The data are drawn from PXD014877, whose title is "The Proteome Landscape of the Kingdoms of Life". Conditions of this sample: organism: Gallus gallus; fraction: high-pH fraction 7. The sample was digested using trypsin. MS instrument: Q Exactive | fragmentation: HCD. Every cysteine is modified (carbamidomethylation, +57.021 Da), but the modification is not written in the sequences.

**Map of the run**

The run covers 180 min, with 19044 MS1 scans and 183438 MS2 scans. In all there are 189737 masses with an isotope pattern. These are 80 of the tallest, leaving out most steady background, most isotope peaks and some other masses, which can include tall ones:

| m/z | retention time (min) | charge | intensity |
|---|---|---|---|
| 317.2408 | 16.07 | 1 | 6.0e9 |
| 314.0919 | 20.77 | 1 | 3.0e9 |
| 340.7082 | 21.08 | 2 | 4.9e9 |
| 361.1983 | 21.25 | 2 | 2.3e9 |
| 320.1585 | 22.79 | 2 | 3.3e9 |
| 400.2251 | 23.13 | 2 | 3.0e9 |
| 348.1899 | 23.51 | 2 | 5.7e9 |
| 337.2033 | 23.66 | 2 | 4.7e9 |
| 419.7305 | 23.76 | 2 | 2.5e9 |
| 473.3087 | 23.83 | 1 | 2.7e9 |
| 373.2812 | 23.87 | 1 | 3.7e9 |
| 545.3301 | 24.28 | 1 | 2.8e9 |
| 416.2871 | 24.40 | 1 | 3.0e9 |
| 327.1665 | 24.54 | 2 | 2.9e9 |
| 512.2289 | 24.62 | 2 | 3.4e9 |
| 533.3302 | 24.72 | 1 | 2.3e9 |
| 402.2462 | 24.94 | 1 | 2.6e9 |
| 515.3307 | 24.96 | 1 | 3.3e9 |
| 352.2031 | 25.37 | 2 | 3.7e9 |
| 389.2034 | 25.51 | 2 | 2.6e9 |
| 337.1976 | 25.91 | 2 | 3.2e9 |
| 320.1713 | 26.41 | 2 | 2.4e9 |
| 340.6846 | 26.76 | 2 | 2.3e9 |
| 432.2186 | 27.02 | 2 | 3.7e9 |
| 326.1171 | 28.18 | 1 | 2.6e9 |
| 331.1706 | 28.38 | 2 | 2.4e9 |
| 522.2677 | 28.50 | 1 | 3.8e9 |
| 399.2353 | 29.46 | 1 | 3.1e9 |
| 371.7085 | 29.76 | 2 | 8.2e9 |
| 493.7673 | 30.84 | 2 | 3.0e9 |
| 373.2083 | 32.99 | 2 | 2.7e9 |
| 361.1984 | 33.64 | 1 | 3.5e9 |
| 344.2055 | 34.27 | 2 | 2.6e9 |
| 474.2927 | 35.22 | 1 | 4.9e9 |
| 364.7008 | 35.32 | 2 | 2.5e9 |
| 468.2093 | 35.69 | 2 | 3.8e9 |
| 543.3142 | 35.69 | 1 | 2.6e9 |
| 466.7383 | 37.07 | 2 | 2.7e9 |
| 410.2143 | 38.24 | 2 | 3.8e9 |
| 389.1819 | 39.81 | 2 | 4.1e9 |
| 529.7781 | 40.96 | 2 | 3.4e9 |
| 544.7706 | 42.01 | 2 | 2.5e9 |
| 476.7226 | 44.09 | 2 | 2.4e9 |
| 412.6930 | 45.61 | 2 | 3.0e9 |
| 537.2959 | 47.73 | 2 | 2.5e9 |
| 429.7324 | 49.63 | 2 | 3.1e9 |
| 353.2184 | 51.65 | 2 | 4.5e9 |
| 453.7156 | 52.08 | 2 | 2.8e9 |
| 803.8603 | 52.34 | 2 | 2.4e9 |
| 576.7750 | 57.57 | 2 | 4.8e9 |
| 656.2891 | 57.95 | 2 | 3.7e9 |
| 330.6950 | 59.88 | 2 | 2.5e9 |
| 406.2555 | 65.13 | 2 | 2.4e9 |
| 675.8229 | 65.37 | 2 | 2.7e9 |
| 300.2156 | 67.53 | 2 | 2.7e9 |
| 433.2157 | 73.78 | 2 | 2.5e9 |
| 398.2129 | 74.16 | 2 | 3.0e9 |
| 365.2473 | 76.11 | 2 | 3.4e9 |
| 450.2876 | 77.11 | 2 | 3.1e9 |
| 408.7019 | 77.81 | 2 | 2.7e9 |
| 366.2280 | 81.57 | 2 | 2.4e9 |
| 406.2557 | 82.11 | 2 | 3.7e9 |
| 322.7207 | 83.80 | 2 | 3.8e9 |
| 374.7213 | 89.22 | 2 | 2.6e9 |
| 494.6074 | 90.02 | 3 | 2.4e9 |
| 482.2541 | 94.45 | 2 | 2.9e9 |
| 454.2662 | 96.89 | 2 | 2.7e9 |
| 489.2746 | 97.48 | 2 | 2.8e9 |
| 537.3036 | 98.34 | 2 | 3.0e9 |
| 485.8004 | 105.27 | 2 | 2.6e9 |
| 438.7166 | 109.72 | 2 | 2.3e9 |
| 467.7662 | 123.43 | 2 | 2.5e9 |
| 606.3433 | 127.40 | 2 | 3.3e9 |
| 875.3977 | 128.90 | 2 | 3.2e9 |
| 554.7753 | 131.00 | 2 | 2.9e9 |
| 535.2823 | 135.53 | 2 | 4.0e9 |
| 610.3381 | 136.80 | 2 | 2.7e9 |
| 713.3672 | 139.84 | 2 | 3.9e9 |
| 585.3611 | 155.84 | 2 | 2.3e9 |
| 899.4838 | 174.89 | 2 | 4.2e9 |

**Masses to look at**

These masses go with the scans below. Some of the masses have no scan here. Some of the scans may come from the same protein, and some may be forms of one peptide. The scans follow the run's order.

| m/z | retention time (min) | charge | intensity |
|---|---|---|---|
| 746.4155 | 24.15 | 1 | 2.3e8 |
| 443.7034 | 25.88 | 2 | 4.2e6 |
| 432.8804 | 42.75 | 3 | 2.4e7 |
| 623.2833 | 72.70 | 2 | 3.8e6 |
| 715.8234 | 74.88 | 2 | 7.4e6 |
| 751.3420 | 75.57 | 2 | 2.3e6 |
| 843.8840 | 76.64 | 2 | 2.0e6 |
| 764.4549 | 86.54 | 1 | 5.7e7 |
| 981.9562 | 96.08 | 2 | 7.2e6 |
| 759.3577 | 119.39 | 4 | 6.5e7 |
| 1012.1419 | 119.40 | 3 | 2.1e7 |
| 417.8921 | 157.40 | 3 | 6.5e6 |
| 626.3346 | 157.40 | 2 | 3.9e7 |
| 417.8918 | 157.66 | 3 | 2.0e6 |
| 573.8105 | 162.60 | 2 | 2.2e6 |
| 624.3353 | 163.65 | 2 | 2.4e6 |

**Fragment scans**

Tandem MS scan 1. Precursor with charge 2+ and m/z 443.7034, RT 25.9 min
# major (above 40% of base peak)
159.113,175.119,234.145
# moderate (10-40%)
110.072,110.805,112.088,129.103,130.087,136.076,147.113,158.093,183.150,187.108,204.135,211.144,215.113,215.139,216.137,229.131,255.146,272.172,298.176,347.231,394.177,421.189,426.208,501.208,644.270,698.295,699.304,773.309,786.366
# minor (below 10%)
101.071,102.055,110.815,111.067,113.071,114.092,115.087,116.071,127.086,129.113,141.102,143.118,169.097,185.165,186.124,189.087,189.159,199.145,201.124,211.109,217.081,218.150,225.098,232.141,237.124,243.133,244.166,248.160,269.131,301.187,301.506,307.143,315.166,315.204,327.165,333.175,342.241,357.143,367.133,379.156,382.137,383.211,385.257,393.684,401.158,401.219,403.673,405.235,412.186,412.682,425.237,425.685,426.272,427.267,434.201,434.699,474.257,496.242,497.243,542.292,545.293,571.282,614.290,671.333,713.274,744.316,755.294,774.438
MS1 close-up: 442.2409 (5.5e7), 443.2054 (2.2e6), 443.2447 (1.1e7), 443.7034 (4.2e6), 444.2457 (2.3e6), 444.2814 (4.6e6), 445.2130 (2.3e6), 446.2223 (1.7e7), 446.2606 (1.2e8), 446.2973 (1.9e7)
Annotated peaks:
- y1, 147.113
- y2, 307.143
- y3, 394.177
- y5, 644.270
- y6, 773.309
- b2, 243.133
- y1-H2O, 129.103
- y1-NH3, 130.087
- y6-H2O, 755.294
- a2, 215.139
- prec-H2O++, 434.699
- imm(E), 102.055
- imm(Y), 136.076
Assignment: IESYSCK (prob. 0.90)

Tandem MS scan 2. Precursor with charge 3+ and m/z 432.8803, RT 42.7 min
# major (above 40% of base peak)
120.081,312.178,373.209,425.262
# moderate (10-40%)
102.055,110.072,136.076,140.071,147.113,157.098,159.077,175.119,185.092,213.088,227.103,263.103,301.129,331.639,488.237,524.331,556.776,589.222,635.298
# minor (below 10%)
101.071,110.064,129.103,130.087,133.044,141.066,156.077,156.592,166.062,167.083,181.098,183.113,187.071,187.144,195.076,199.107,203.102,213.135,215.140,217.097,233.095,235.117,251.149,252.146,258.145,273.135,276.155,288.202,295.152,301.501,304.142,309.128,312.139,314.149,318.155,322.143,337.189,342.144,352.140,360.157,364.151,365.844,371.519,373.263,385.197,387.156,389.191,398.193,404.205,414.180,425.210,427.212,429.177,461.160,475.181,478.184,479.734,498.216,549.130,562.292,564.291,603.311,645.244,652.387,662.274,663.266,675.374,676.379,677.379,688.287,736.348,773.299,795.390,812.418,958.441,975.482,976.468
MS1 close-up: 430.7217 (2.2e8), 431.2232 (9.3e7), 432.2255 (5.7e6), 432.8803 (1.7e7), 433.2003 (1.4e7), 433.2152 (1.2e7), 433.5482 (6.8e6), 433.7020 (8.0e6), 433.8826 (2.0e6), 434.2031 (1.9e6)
Annotated peaks:
- y1, 175.119
- y2, 312.178
- y2++, 156.592
- y3, 425.262
- y3++, 213.135
- y4, 524.331
- y5, 652.387
- y6, 812.418
- y7, 975.482
- y8++, 556.776
- y8+++, 371.519
- b2, 185.092
- b5, 645.244
- b6, 773.299
- b6++, 387.156
- y2-NH3, 295.152
- y6-NH3, 795.390
- y7-NH3++, 479.734
- b2-H2O, 167.083
- b3-H2O, 304.142
- a2, 157.098
- internal-HYC, 461.160
- internal-HYCQ, 589.222
- imm(Q), 101.071
- imm(H), 110.072
- imm(C(cam)), 133.044
- imm(Y), 136.076
Assignment: SPHYCQVIHR (prob. 0.99)

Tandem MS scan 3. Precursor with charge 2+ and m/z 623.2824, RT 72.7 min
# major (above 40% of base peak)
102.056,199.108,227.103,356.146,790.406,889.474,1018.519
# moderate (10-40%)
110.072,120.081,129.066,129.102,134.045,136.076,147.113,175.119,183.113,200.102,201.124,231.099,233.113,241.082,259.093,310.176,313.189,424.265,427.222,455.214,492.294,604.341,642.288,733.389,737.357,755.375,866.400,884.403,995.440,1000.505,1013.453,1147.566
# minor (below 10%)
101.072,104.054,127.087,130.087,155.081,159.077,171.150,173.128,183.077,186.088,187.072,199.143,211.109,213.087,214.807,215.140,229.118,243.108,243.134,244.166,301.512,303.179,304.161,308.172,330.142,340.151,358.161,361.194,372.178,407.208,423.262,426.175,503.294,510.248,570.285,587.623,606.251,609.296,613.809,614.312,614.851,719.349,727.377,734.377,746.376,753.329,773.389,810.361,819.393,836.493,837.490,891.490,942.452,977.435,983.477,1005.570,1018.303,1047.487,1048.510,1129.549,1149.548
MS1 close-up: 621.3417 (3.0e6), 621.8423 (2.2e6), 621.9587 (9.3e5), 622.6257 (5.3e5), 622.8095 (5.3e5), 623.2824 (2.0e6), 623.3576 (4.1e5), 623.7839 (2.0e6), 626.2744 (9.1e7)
Annotated peaks:
- y1, 134.045
- y2, 233.113
- b2, 129.066
- b3, 186.088
- b4, 243.108
- b5, 330.142
- b9, 642.288
- b10, 755.375
- b11, 884.403
- b12, 1013.453
- b7-H2O, 426.175
- b10-H2O, 737.357
- b11-H2O, 866.400
- b12-H2O, 995.440
- a2, 101.072
- a10, 727.377
- imm(E), 102.056
Assignment: GAGGSGGPTIEEVD (prob. 0.99)

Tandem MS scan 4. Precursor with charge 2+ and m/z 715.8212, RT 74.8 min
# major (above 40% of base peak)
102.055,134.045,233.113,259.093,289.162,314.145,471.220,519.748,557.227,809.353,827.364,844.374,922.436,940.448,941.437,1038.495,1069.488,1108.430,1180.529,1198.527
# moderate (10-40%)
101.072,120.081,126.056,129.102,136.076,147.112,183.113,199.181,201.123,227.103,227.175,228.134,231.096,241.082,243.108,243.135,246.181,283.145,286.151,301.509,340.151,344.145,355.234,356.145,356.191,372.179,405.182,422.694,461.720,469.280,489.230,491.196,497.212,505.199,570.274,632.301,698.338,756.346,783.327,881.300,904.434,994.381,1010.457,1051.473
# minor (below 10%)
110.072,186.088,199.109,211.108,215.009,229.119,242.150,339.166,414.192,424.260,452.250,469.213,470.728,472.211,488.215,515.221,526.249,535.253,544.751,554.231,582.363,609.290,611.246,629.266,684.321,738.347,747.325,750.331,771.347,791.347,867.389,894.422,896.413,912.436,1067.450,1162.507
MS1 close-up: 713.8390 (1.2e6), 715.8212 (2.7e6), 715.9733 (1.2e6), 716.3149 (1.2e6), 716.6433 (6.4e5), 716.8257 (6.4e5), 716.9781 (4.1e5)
Compared with scan 3, this peptide measures about 185.08 Da heavier. Shared peaks include scan 3's y1 and y2. Moved by the same mass: scan 3's b2 to 314.145 (b5 here), b5 to 515.221 (b8 here), b9 to 827.364 (b12 here), b10 to 940.448 (b13 here), b11 to 1069.488 (b14 here).
Annotated peaks:
- y1, 134.045
- y2, 233.113
- y4, 491.196
- b3, 186.088
- b4, 243.108
- b5, 314.145
- b8, 515.221
- b10, 629.266
- b12, 827.364
- b13, 940.448
- b14, 1069.488
- b15, 1198.527
- y3-H2O, 344.145
- b8-H2O, 497.212
- b9-H2O, 554.231
- b10-H2O, 611.246
- b12-H2O, 809.353
- b13-H2O, 922.436
- b14-H2O, 1051.473
- b15-H2O, 1180.529
- a5, 286.151
- internal-IEE, 372.179
- internal-PTIEE, 570.274
- imm(E), 102.055
Assignment: GGAGAGGSGGPTIEEVD (prob. 0.99)

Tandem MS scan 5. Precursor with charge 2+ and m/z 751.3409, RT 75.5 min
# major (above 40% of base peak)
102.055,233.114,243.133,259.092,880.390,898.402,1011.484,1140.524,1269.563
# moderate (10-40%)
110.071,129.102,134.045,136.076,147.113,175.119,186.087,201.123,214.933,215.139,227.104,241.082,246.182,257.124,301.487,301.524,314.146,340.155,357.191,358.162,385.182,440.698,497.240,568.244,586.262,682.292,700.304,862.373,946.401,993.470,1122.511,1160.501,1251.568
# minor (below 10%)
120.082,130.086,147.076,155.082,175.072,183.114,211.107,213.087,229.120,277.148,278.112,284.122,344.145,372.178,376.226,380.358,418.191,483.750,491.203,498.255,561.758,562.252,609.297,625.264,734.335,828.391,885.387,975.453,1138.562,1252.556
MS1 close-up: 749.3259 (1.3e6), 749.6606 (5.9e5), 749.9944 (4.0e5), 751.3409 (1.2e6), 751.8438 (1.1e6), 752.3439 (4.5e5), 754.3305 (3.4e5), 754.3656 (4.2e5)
Relative to scan 4, the neutral mass is about 71.04 Da heavier. Recurring here: that scan's y1, y2 and y4. Shifted by that mass: that scan's b3 to 257.124 (b4 here), b4 to 314.146 (b5 here), b5 to 385.182 (b6 here), b8 to 586.262 (b9 here), b10 to 700.304 (b11 here).
Annotated peaks:
- y1, 134.045
- y2, 233.114
- y4, 491.203
- b3, 186.087
- b4, 257.124
- b5, 314.146
- b6, 385.182
- b9, 586.262
- b11, 700.304
- b13, 898.402
- b14, 1011.484
- b15, 1140.524
- b16, 1269.563
- y3-H2O, 344.145
- b9-H2O, 568.244
- b10-H2O, 625.264
- b11-H2O, 682.292
- b13-H2O, 880.390
- b14-H2O, 993.470
- b15-H2O, 1122.511
- b16-H2O, 1251.568
- a6, 357.191
- internal-GP, 155.082
- internal-EV-CO, 201.123
- internal-EV-H2O, 211.107
- internal-TI, 215.139
- internal-EV, 229.120
- internal-EE-H2O, 241.082
- internal-IE, 243.133
- internal-EE, 259.092
- internal-EEV, 358.162
- internal-IEE, 372.178
- imm(E), 102.055
Assignment: AGGAGAGGSGGPTIEEVD (prob. 0.99)

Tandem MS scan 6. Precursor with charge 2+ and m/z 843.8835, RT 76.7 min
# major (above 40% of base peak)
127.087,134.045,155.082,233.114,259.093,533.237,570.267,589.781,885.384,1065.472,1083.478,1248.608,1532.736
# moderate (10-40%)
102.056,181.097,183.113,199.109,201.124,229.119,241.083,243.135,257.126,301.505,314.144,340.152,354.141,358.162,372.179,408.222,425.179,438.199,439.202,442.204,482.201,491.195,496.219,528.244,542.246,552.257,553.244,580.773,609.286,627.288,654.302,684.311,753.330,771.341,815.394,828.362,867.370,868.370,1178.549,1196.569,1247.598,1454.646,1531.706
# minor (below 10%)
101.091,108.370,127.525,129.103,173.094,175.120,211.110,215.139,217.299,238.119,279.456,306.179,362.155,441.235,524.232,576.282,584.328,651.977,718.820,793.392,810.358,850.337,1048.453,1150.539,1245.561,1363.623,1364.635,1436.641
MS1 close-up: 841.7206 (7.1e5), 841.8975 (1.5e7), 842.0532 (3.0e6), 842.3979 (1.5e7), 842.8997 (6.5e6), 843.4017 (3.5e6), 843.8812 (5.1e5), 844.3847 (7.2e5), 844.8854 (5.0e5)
Compared with scan 5, the neutral mass is about 185.09 Da heavier. Shared peaks include that scan's y1, y2 and y4. Moved by the same mass: scan 5's b4 to 442.204 (b6 here), b6 to 570.267 (b8 here), b9 to 771.341 (b11 here), b11 to 885.384 (b13 here), b13 to 1083.478 (b15 here).
Annotated peaks:
- y1, 134.045
- y2, 233.114
- y3, 362.155
- y4, 491.195
- y14, 1245.561
- b3, 257.126
- b4, 314.144
- b6, 442.204
- b8, 570.267
- b9, 627.288
- b10, 684.311
- b11, 771.341
- b12, 828.362
- b13, 885.384
- b15, 1083.478
- b16, 1196.569
- b18, 1454.646
- b5-NH3, 354.141
- b6-NH3, 425.179
- b7-NH3, 482.201
- b8-H2O, 552.257
- b8-NH3, 553.244
- b9-H2O, 609.286
- b11-H2O, 753.330
- b12-H2O, 810.358
- b13-H2O, 867.370
- b13-NH3, 868.370
- b15-H2O, 1065.472
- b16-H2O, 1178.549
- b18-H2O, 1436.641
- internal-GP-CO, 127.087
- internal-GP, 155.082
- internal-PT-H2O, 181.097
- internal-PT, 199.109
- internal-EV-CO, 201.124
- internal-EV-H2O, 211.110
- internal-TI, 215.139
- internal-EV, 229.119
- internal-EE-H2O, 241.083
- internal-IE, 243.135
- internal-EE, 259.093
- internal-EEV-H2O, 340.152
- internal-EEV, 358.162
- internal-IEE, 372.179
- internal-PTIE, 441.235
- imm(E), 102.056
Assignment: QGAGGAGAGGSGGPTIEEVD (prob. 0.99)

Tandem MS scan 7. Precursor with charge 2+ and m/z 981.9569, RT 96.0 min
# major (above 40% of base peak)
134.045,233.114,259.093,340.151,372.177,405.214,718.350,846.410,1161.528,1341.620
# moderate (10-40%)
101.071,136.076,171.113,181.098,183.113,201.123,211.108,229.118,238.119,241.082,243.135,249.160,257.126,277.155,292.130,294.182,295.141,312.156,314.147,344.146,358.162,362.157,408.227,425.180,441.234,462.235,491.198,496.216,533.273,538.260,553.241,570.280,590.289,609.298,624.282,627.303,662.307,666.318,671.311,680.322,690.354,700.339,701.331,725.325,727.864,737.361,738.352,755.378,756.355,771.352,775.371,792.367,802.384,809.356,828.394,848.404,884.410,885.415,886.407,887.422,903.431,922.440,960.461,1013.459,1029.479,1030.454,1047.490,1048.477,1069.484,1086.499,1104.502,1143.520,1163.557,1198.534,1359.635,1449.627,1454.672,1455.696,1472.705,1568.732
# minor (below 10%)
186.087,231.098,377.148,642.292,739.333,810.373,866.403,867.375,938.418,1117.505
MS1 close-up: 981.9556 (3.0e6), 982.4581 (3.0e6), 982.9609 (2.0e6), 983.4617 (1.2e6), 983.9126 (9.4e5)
Against scan 6, this peptide measures about 276.15 Da heavier. Shared peaks include that scan's y1, y2, y3 and y4. Moved by the same mass: that scan's b3 to 533.273 (b5 here), b4 to 590.289 (b6 here), b6 to 718.350 (b8 here), b8 to 846.410 (b10 here), b9 to 903.431 (b11 here).
Annotated peaks:
- y1, 134.045
- y2, 233.114
- y3, 362.157
- y4, 491.198
- y7, 802.384
- y12, 1117.505
- b2, 277.155
- b3, 405.214
- b4, 462.235
- b5, 533.273
- b6, 590.289
- b8, 718.350
- b9, 775.371
- b10, 846.410
- b11, 903.431
- b12, 960.461
- b13, 1047.490
- b14, 1104.502
- b15, 1161.528
- b17, 1359.635
- b18, 1472.705
- y3-H2O, 344.146
- b8-H2O, 700.339
- b8-NH3, 701.331
- b10-H2O, 828.394
- b11-H2O, 885.415
- b11-NH3, 886.407
- b13-H2O, 1029.479
- b13-NH3, 1030.454
- b14-H2O, 1086.499
- b15-H2O, 1143.520
- b17-H2O, 1341.620
- b18-NH3, 1455.696
- a2, 249.160
- a8, 690.354
- internal-QG, 186.087
- internal-EV-CO, 201.123
- internal-EV-H2O, 211.108
- internal-EV, 229.118
- internal-EE-CO, 231.098
- internal-EE-H2O, 241.082
- internal-IE, 243.135
- internal-QGA, 257.126
- internal-EE, 259.093
- internal-YQ, 292.130
- internal-QGAG, 314.147
- internal-EEV-H2O, 340.151
- internal-EEV, 358.162
- internal-IEE, 372.177
- internal-PTIE, 441.234
- internal-PTIEE, 570.280
- imm(Q), 101.071
- imm(Y), 136.076
Assignment: LYQGAGGAGAGGSGGPTIEEVD (prob. 0.99)

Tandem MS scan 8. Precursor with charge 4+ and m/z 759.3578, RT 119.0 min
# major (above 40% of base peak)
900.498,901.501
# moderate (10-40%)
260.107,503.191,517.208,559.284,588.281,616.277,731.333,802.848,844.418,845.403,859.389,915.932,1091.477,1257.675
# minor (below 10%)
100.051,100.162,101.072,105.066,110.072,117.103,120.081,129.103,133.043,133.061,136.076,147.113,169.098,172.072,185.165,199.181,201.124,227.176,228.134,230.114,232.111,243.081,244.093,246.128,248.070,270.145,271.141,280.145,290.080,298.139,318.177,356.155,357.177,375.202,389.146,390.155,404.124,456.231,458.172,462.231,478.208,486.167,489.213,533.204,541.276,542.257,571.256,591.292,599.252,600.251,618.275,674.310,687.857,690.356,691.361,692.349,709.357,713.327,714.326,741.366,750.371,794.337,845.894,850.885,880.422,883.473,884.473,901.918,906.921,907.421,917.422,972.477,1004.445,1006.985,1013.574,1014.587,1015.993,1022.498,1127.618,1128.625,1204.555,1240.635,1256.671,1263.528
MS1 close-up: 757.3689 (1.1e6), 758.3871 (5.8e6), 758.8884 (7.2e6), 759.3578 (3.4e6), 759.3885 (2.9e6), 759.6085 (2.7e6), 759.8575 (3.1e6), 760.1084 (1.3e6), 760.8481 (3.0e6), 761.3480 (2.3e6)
Annotated peaks:
- y1, 147.113
- y3, 318.177
- y4, 375.202
- y5, 462.231
- y6, 559.284
- y6++, 280.145
- y7, 674.310
- y8, 731.333
- y9, 844.418
- y10, 1004.445
- y11, 1091.477
- y12, 1204.555
- y17++, 845.403
- b2, 172.072
- b3, 271.141
- b16++, 802.848
- b17++, 859.389
- b18++, 915.932
- b19++, 972.477
- b20++, 1015.993
- y1-H2O, 129.103
- y6-H2O, 541.276
- y6-NH3, 542.257
- y8-H2O, 713.327
- b16-NH3++, 794.337
- b18-H2O++, 906.921
- b18-NH3++, 907.421
- b20-H2O++, 1006.985
- internal-PSGN, 356.155
- imm(H), 110.072
- imm(C(cam)), 133.043
Assignment: GNVANPHTSHCLGSGDILISCLGDPSGNGK (prob. 0.99)

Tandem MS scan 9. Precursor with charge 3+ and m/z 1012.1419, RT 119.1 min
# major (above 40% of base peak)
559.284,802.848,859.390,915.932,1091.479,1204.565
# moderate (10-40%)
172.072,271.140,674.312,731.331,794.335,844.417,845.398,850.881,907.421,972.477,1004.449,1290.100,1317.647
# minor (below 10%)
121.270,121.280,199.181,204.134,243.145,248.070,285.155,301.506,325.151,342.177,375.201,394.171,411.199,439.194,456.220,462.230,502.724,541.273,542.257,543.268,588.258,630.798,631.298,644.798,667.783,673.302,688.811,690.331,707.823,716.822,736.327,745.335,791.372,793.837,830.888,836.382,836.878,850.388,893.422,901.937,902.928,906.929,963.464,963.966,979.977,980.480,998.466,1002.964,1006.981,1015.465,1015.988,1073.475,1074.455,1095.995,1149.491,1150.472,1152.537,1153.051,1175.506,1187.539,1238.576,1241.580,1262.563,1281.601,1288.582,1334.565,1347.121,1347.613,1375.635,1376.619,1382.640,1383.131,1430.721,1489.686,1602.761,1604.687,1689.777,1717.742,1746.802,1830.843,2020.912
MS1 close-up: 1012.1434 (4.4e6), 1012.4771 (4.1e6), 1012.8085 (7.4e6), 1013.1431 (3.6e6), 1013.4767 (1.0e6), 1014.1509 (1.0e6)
The same neutral mass as scan 8, in a different charge state and at about the same time. Recurring here: scan 8's y6, y7, y8, y9, y10, y11, y12 and y17++.
Annotated peaks:
- y2, 204.134
- y4, 375.201
- y5, 462.230
- y6, 559.284
- y7, 674.312
- y8, 731.331
- y9, 844.417
- y10, 1004.449
- y10++, 502.724
- y11, 1091.479
- y12, 1204.565
- y13, 1317.647
- y14, 1430.721
- y16, 1602.761
- y17++, 845.398
- y24++, 1241.580
- y25++, 1290.100
- y26++, 1347.121
- y27++, 1382.640
- b2, 172.072
- b3, 271.140
- b4, 342.177
- b5, 456.220
- b7, 690.331
- b8, 791.372
- b10, 1015.465
- b11, 1175.506
- b11++, 588.258
- b12, 1288.582
- b12++, 644.798
- b13++, 673.302
- b14++, 716.822
- b15++, 745.335
- b16, 1604.687
- b16++, 802.848
- b17++, 859.390
- b18, 1830.843
- b18++, 915.932
- b19++, 972.477
- b20++, 1015.988
- b21++, 1095.995
- b22++, 1152.537
- b24++, 1238.576
- y6-H2O, 541.273
- y6-NH3, 542.257
- y11-H2O, 1073.475
- y11-NH3, 1074.455
- y12-NH3, 1187.539
- y25-NH3++, 1281.601
- b4-NH3, 325.151
- b5-NH3, 439.194
- b14-H2O++, 707.823
- b15-H2O++, 736.327
- b16-H2O++, 793.837
- b16-NH3++, 794.335
- b17-H2O++, 850.388
- b17-NH3++, 850.881
- b18-H2O++, 906.929
- b18-NH3++, 907.421
- b19-H2O++, 963.464
- b19-NH3++, 963.966
- b20-H2O++, 1006.981
- a3, 243.145
- internal-SC, 248.070
- internal-NVA, 285.155
- y26++ isotope, 1347.613
- y27++ isotope, 1383.131
Assignment: GNVANPHTSHCLGSGDILISCLGDPSGNGK (prob. 0.99)

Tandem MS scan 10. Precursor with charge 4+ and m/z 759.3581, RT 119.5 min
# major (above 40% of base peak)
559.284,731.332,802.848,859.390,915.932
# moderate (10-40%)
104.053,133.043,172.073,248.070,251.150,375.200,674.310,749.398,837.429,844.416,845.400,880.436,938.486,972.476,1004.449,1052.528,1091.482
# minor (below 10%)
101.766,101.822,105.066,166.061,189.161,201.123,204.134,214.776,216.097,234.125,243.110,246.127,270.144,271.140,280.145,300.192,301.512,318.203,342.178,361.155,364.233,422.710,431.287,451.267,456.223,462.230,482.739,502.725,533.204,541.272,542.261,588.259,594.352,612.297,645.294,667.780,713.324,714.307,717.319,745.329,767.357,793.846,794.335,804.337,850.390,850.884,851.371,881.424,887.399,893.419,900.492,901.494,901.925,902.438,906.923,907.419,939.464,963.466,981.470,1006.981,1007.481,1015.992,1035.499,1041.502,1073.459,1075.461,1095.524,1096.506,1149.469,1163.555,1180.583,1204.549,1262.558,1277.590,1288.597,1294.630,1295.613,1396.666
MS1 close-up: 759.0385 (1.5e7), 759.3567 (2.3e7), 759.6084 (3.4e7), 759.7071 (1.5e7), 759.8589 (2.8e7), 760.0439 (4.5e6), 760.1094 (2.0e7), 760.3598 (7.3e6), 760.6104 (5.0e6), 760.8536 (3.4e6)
Same neutral mass as scan 9, at another charge and at about the same time. The peaks in common include scan 9's y6, y7, y8, y9, y10, y10++, y11 and y17++.
Annotated peaks:
- y2, 204.134
- y4, 375.200
- y5, 462.230
- y6, 559.284
- y6++, 280.145
- y7, 674.310
- y8, 731.332
- y9, 844.416
- y9++, 422.710
- y10, 1004.449
- y10++, 502.725
- y11, 1091.482
- y17++, 845.400
- b2, 172.073
- b3, 271.140
- b4, 342.178
- b5, 456.223
- b11++, 588.259
- b12, 1288.597
- b15++, 745.329
- b16++, 802.848
- b17++, 859.390
- b18++, 915.932
- b19++, 972.476
- b20++, 1015.992
- y6-H2O, 541.272
- y6-NH3, 542.261
- y8-H2O, 713.324
- y8-NH3, 714.307
- y11-H2O, 1073.459
- b16-H2O++, 793.846
- b16-NH3++, 794.335
- b17-H2O++, 850.390
- b17-NH3++, 850.884
- b18-H2O++, 906.923
- b18-NH3++, 907.419
- b19-H2O++, 963.466
- b20-H2O++, 1006.981
- b20-NH3++, 1007.481
- internal-IS, 201.123
- internal-SC, 248.070
- internal-ISC, 361.155
- imm(C(cam)), 133.043
Assignment: GNVANPHTSHCLGSGDILISCLGDPSGNGK (prob. 0.99)

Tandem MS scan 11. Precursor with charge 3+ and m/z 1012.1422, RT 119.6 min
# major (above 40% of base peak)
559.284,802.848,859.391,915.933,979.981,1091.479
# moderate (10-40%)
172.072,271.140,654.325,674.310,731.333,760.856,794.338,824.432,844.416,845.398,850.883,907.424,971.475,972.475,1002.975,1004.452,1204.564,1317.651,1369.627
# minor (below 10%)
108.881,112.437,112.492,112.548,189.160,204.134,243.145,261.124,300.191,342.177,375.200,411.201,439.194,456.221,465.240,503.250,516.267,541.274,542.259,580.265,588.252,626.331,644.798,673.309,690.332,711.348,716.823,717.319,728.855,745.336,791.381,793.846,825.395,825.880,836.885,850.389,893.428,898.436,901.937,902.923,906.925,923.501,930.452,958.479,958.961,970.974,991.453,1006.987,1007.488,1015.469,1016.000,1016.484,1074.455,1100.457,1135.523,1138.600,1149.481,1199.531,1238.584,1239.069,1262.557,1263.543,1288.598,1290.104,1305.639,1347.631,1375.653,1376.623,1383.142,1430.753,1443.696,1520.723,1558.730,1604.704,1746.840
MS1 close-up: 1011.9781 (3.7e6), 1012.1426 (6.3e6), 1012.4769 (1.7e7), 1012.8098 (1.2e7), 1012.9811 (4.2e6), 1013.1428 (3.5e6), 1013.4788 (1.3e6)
The same precursor as scan 9 and at about the same time. The peaks in common include that scan's y7, y8, y9, y10, y11, y12, y13 and y25++.
Annotated peaks:
- y2, 204.134
- y4, 375.200
- y6, 559.284
- y7, 674.310
- y8, 731.333
- y9, 844.416
- y10, 1004.452
- y11, 1091.479
- y12, 1204.564
- y13, 1317.651
- y18, 1746.840
- y25++, 1290.104
- b2, 172.072
- b3, 271.140
- b4, 342.177
- b5, 456.221
- b7, 690.332
- b8, 791.381
- b10, 1015.469
- b11++, 588.252
- b12, 1288.598
- b12++, 644.798
- b13++, 673.309
- b14++, 716.823
- b15++, 745.336
- b16, 1604.704
- b16++, 802.848
- b17++, 859.391
- b18++, 915.933
- b19++, 972.475
- b20++, 1016.000
- b24++, 1238.584
- y6-H2O, 541.274
- y6-NH3, 542.259
- y11-NH3, 1074.455
- b5-NH3, 439.194
- b16-H2O++, 793.846
- b16-NH3++, 794.338
- b17-H2O++, 850.389
- b17-NH3++, 850.883
- b18-H2O++, 906.925
- b18-NH3++, 907.424
- b20-H2O++, 1006.987
- b20-NH3++, 1007.488
- a3, 243.145
- b14++ isotope, 717.319
Assignment: GNVANPHTSHCLGSGDILISCLGDPSGNGK (prob. 0.99)

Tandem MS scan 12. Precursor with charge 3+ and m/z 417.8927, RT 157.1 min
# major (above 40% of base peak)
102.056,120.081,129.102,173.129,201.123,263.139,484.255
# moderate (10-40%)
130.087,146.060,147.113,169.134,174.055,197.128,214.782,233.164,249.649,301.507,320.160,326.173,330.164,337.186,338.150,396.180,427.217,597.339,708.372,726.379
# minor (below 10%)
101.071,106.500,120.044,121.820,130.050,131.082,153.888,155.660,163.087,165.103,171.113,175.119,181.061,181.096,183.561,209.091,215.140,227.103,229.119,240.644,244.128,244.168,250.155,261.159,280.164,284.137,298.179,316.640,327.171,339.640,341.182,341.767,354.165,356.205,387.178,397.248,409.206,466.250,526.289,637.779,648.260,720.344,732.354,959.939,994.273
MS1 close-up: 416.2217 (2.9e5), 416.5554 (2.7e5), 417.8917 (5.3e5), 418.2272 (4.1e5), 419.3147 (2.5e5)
Annotated peaks:
- y1, 147.113
- y2, 337.186
- y3, 484.255
- y4, 597.339
- y5, 726.379
- b2, 201.123
- b3, 330.164
- b4, 427.217
- b5, 526.289
- y1-H2O, 129.102
- y1-NH3, 130.087
- y2-NH3, 320.160
- y5-H2O, 708.372
- b4-H2O, 409.206
- a2, 173.129
- internal-PV-CO, 169.134
- internal-PV, 197.128
- internal-EP-H2O, 209.091
- internal-EP, 227.103
- internal-VE, 229.119
- internal-LF-CO, 233.164
- internal-LF, 261.159
- internal-VEP, 326.173
- internal-FW[+3.9949], 338.150
- imm(E), 102.056
- imm(F), 120.081
Assignment: TVEPVELFW[+3.9949]K (prob. 0.90)

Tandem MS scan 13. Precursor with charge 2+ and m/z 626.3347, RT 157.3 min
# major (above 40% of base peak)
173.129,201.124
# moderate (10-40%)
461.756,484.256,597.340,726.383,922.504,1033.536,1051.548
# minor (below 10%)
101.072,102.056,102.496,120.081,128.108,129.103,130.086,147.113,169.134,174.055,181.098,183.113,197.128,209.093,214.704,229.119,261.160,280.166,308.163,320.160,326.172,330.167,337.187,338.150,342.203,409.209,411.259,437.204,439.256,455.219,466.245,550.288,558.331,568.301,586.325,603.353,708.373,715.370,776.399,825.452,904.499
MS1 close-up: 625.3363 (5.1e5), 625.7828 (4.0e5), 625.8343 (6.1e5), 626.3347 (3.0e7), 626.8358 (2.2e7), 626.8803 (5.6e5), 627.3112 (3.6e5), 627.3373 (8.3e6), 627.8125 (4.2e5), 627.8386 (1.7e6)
Same neutral mass as scan 12, in a different charge state and at about the same time. Recurring here: scan 12's b2, b3, y1, y2, y3, y4 and y5.
Annotated peaks:
- y1, 147.113
- y2, 337.187
- y3, 484.256
- y4, 597.340
- y5, 726.383
- y6, 825.452
- y7, 922.504
- y7++, 461.756
- y8, 1051.548
- b2, 201.124
- b3, 330.167
- y1-H2O, 129.103
- y1-NH3, 130.086
- y2-NH3, 320.160
- y3-H2O, 466.245
- y5-H2O, 708.373
- y7-H2O, 904.499
- y8-H2O, 1033.536
- b2-H2O, 183.113
- b4-H2O, 409.209
- a2, 173.129
- internal-PV-CO, 169.134
- internal-PV, 197.128
- internal-VE, 229.119
- internal-LF, 261.160
- internal-VEP-H2O, 308.163
- internal-VEP, 326.172
- internal-FW[+3.9949], 338.150
- internal-VEL, 342.203
- internal-PVEL, 439.256
- internal-PVELF, 586.325
- internal-PVELFW[+3.9949], 776.399
- imm(E), 102.056
- imm(F), 120.081
Assignment: TVEPVELFW[+3.9949]K (prob. 0.90)

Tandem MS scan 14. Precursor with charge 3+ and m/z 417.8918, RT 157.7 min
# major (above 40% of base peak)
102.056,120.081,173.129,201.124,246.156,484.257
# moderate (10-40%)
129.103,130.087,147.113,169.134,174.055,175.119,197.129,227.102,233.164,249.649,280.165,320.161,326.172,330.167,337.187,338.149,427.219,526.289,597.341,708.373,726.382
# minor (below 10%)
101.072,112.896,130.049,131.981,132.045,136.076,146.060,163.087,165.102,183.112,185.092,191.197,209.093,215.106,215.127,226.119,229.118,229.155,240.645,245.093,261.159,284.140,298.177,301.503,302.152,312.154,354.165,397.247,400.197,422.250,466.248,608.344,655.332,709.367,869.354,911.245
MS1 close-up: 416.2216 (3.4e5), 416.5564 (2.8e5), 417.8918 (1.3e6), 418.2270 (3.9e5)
Same neutral mass as scan 13, at another charge and at about the same time. Recurring here: scan 13's b2, b3, y1, y2, y3, y4 and y5.
Annotated peaks:
- y1, 147.113
- y2, 337.187
- y3, 484.257
- y4, 597.341
- y5, 726.382
- b2, 201.124
- b3, 330.167
- b4, 427.219
- b5, 526.289
- b6, 655.332
- y1-H2O, 129.103
- y1-NH3, 130.087
- y2-NH3, 320.161
- y3-H2O, 466.248
- y5-H2O, 708.373
- b2-H2O, 183.112
- b3-H2O, 312.154
- a2, 173.129
- internal-PV-CO, 169.134
- internal-PV, 197.129
- internal-EP-H2O, 209.093
- internal-EP, 227.102
- internal-VE, 229.118
- internal-LF-CO, 233.164
- internal-LF, 261.159
- internal-VEP, 326.172
- internal-FW[+3.9949], 338.149
- imm(E), 102.056
- imm(F), 120.081
Assignment: TVEPVELFW[+3.9949]K (prob. 0.90)

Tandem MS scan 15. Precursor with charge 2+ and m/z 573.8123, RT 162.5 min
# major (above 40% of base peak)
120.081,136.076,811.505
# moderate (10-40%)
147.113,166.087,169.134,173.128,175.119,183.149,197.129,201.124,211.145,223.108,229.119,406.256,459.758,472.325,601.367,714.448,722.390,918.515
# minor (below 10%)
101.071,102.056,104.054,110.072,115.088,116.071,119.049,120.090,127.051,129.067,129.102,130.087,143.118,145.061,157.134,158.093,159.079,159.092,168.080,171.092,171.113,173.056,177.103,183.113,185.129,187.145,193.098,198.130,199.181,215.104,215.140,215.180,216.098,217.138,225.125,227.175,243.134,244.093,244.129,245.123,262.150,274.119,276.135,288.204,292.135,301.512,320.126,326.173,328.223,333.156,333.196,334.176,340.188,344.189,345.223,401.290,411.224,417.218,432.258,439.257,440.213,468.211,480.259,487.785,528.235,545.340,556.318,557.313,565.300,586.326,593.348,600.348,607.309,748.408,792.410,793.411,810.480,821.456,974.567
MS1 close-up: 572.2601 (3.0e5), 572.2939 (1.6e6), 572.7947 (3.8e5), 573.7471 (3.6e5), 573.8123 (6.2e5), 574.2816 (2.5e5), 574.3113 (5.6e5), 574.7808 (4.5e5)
Annotated peaks:
- y1, 147.113
- y2, 333.196
- y3, 480.259
- y4, 593.348
- y5, 722.390
- y6, 821.456
- y6++, 411.224
- y7, 918.515
- y7++, 459.758
- b2, 229.119
- b3, 326.173
- y1-H2O, 129.102
- y1-NH3, 130.087
- a2, 201.124
- prec-NH3++, 565.300
- internal-PVEL, 439.257
- internal-PVELF, 586.326
- imm(E), 102.056
- imm(F), 120.081
- imm(W), 159.092
Assignment: VEPVELFWK (prob. 0.99)

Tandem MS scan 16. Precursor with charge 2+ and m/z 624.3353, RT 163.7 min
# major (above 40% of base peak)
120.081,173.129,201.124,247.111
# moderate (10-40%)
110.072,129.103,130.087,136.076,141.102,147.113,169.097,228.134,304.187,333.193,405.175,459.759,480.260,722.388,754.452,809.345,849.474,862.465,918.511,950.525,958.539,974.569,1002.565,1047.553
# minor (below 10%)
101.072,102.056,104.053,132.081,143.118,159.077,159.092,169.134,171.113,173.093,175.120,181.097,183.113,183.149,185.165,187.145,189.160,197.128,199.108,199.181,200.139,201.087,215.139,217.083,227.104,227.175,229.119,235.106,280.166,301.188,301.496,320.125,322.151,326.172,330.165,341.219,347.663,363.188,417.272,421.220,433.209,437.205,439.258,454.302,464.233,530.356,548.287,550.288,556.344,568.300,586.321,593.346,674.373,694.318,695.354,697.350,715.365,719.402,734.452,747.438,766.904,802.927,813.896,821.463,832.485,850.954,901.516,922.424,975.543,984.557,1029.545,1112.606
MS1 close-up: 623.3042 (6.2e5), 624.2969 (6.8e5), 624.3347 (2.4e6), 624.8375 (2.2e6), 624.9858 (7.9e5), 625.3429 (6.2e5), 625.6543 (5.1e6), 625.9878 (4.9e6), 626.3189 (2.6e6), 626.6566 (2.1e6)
Against scan 14, the neutral mass is about 4.00 Da lighter. Shared peaks include scan 14's b2, b3 and y1. Moved by the same mass: scan 14's y2 to 333.193, y3 to 480.260, y4 to 593.346, y5 to 722.388.
Annotated peaks:
- y1, 147.113
- y2, 333.193
- y3, 480.260
- y4, 593.346
- y5, 722.388
- y6, 821.463
- y7, 918.511
- y7++, 459.759
- y8, 1047.553
- b2, 201.124
- b3, 330.165
- y1-H2O, 129.103
- y1-NH3, 130.087
- y8-H2O, 1029.545
- b2-H2O, 183.113
- a2, 173.129
- internal-VEP, 326.172
- internal-PVEL, 439.258
- internal-PVELF, 586.321
- imm(E), 102.056
- imm(F), 120.081
- imm(W), 159.092
Assignment: TVEPVELFWK (prob. 0.99)

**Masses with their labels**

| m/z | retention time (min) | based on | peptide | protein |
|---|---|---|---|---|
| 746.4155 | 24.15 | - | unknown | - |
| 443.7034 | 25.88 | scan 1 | IESYSCK | MAF1 |
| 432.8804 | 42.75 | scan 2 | SPHYCQVIHR | SELENBP1 |
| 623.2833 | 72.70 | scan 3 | GAGGSGGPTIEEVD | Heat shock 70 kDa protein (P08106) |
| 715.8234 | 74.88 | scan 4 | GGAGAGGSGGPTIEEVD | Heat shock 70 kDa protein (P08106) |
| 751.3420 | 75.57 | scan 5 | AGGAGAGGSGGPTIEEVD | Heat shock 70 kDa protein (P08106) |
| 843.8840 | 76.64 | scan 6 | QGAGGAGAGGSGGPTIEEVD | Heat shock 70 kDa protein (P08106) |
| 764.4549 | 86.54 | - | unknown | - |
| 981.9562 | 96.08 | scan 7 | LYQGAGGAGAGGSGGPTIEEVD | Heat shock 70 kDa protein (P08106) |
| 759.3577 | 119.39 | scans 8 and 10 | GNVANPHTSHCLGSGDILISCLGDPSGNGK | SELENBP1 |
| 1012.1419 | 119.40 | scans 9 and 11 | GNVANPHTSHCLGSGDILISCLGDPSGNGK | SELENBP1 |
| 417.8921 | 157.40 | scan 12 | TVEPVELFW[+3.9949]K | SELENBP1 |
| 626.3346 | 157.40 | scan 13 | TVEPVELFW[+3.9949]K | SELENBP1 |
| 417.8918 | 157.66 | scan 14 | TVEPVELFW[+3.9949]K | SELENBP1 |
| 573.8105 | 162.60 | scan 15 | VEPVELFWK | SELENBP1 |
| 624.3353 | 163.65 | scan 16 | TVEPVELFWK | SELENBP1 |

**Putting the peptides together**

- Scans 2, 8, 9, 10, 11, 12, 13, 14, 15 and 16: 4 peptides of Methanethiol oxidase (SELENBP1, A0A8V1AGP5). These scans cover residues 35-44 and 103-142 of its 454 residues.
- Scans 3, 4, 5, 6 and 7: 5 peptides of Heat shock 70 kDa protein (P08106). These scans cover residues 613-634 of its 634 residues.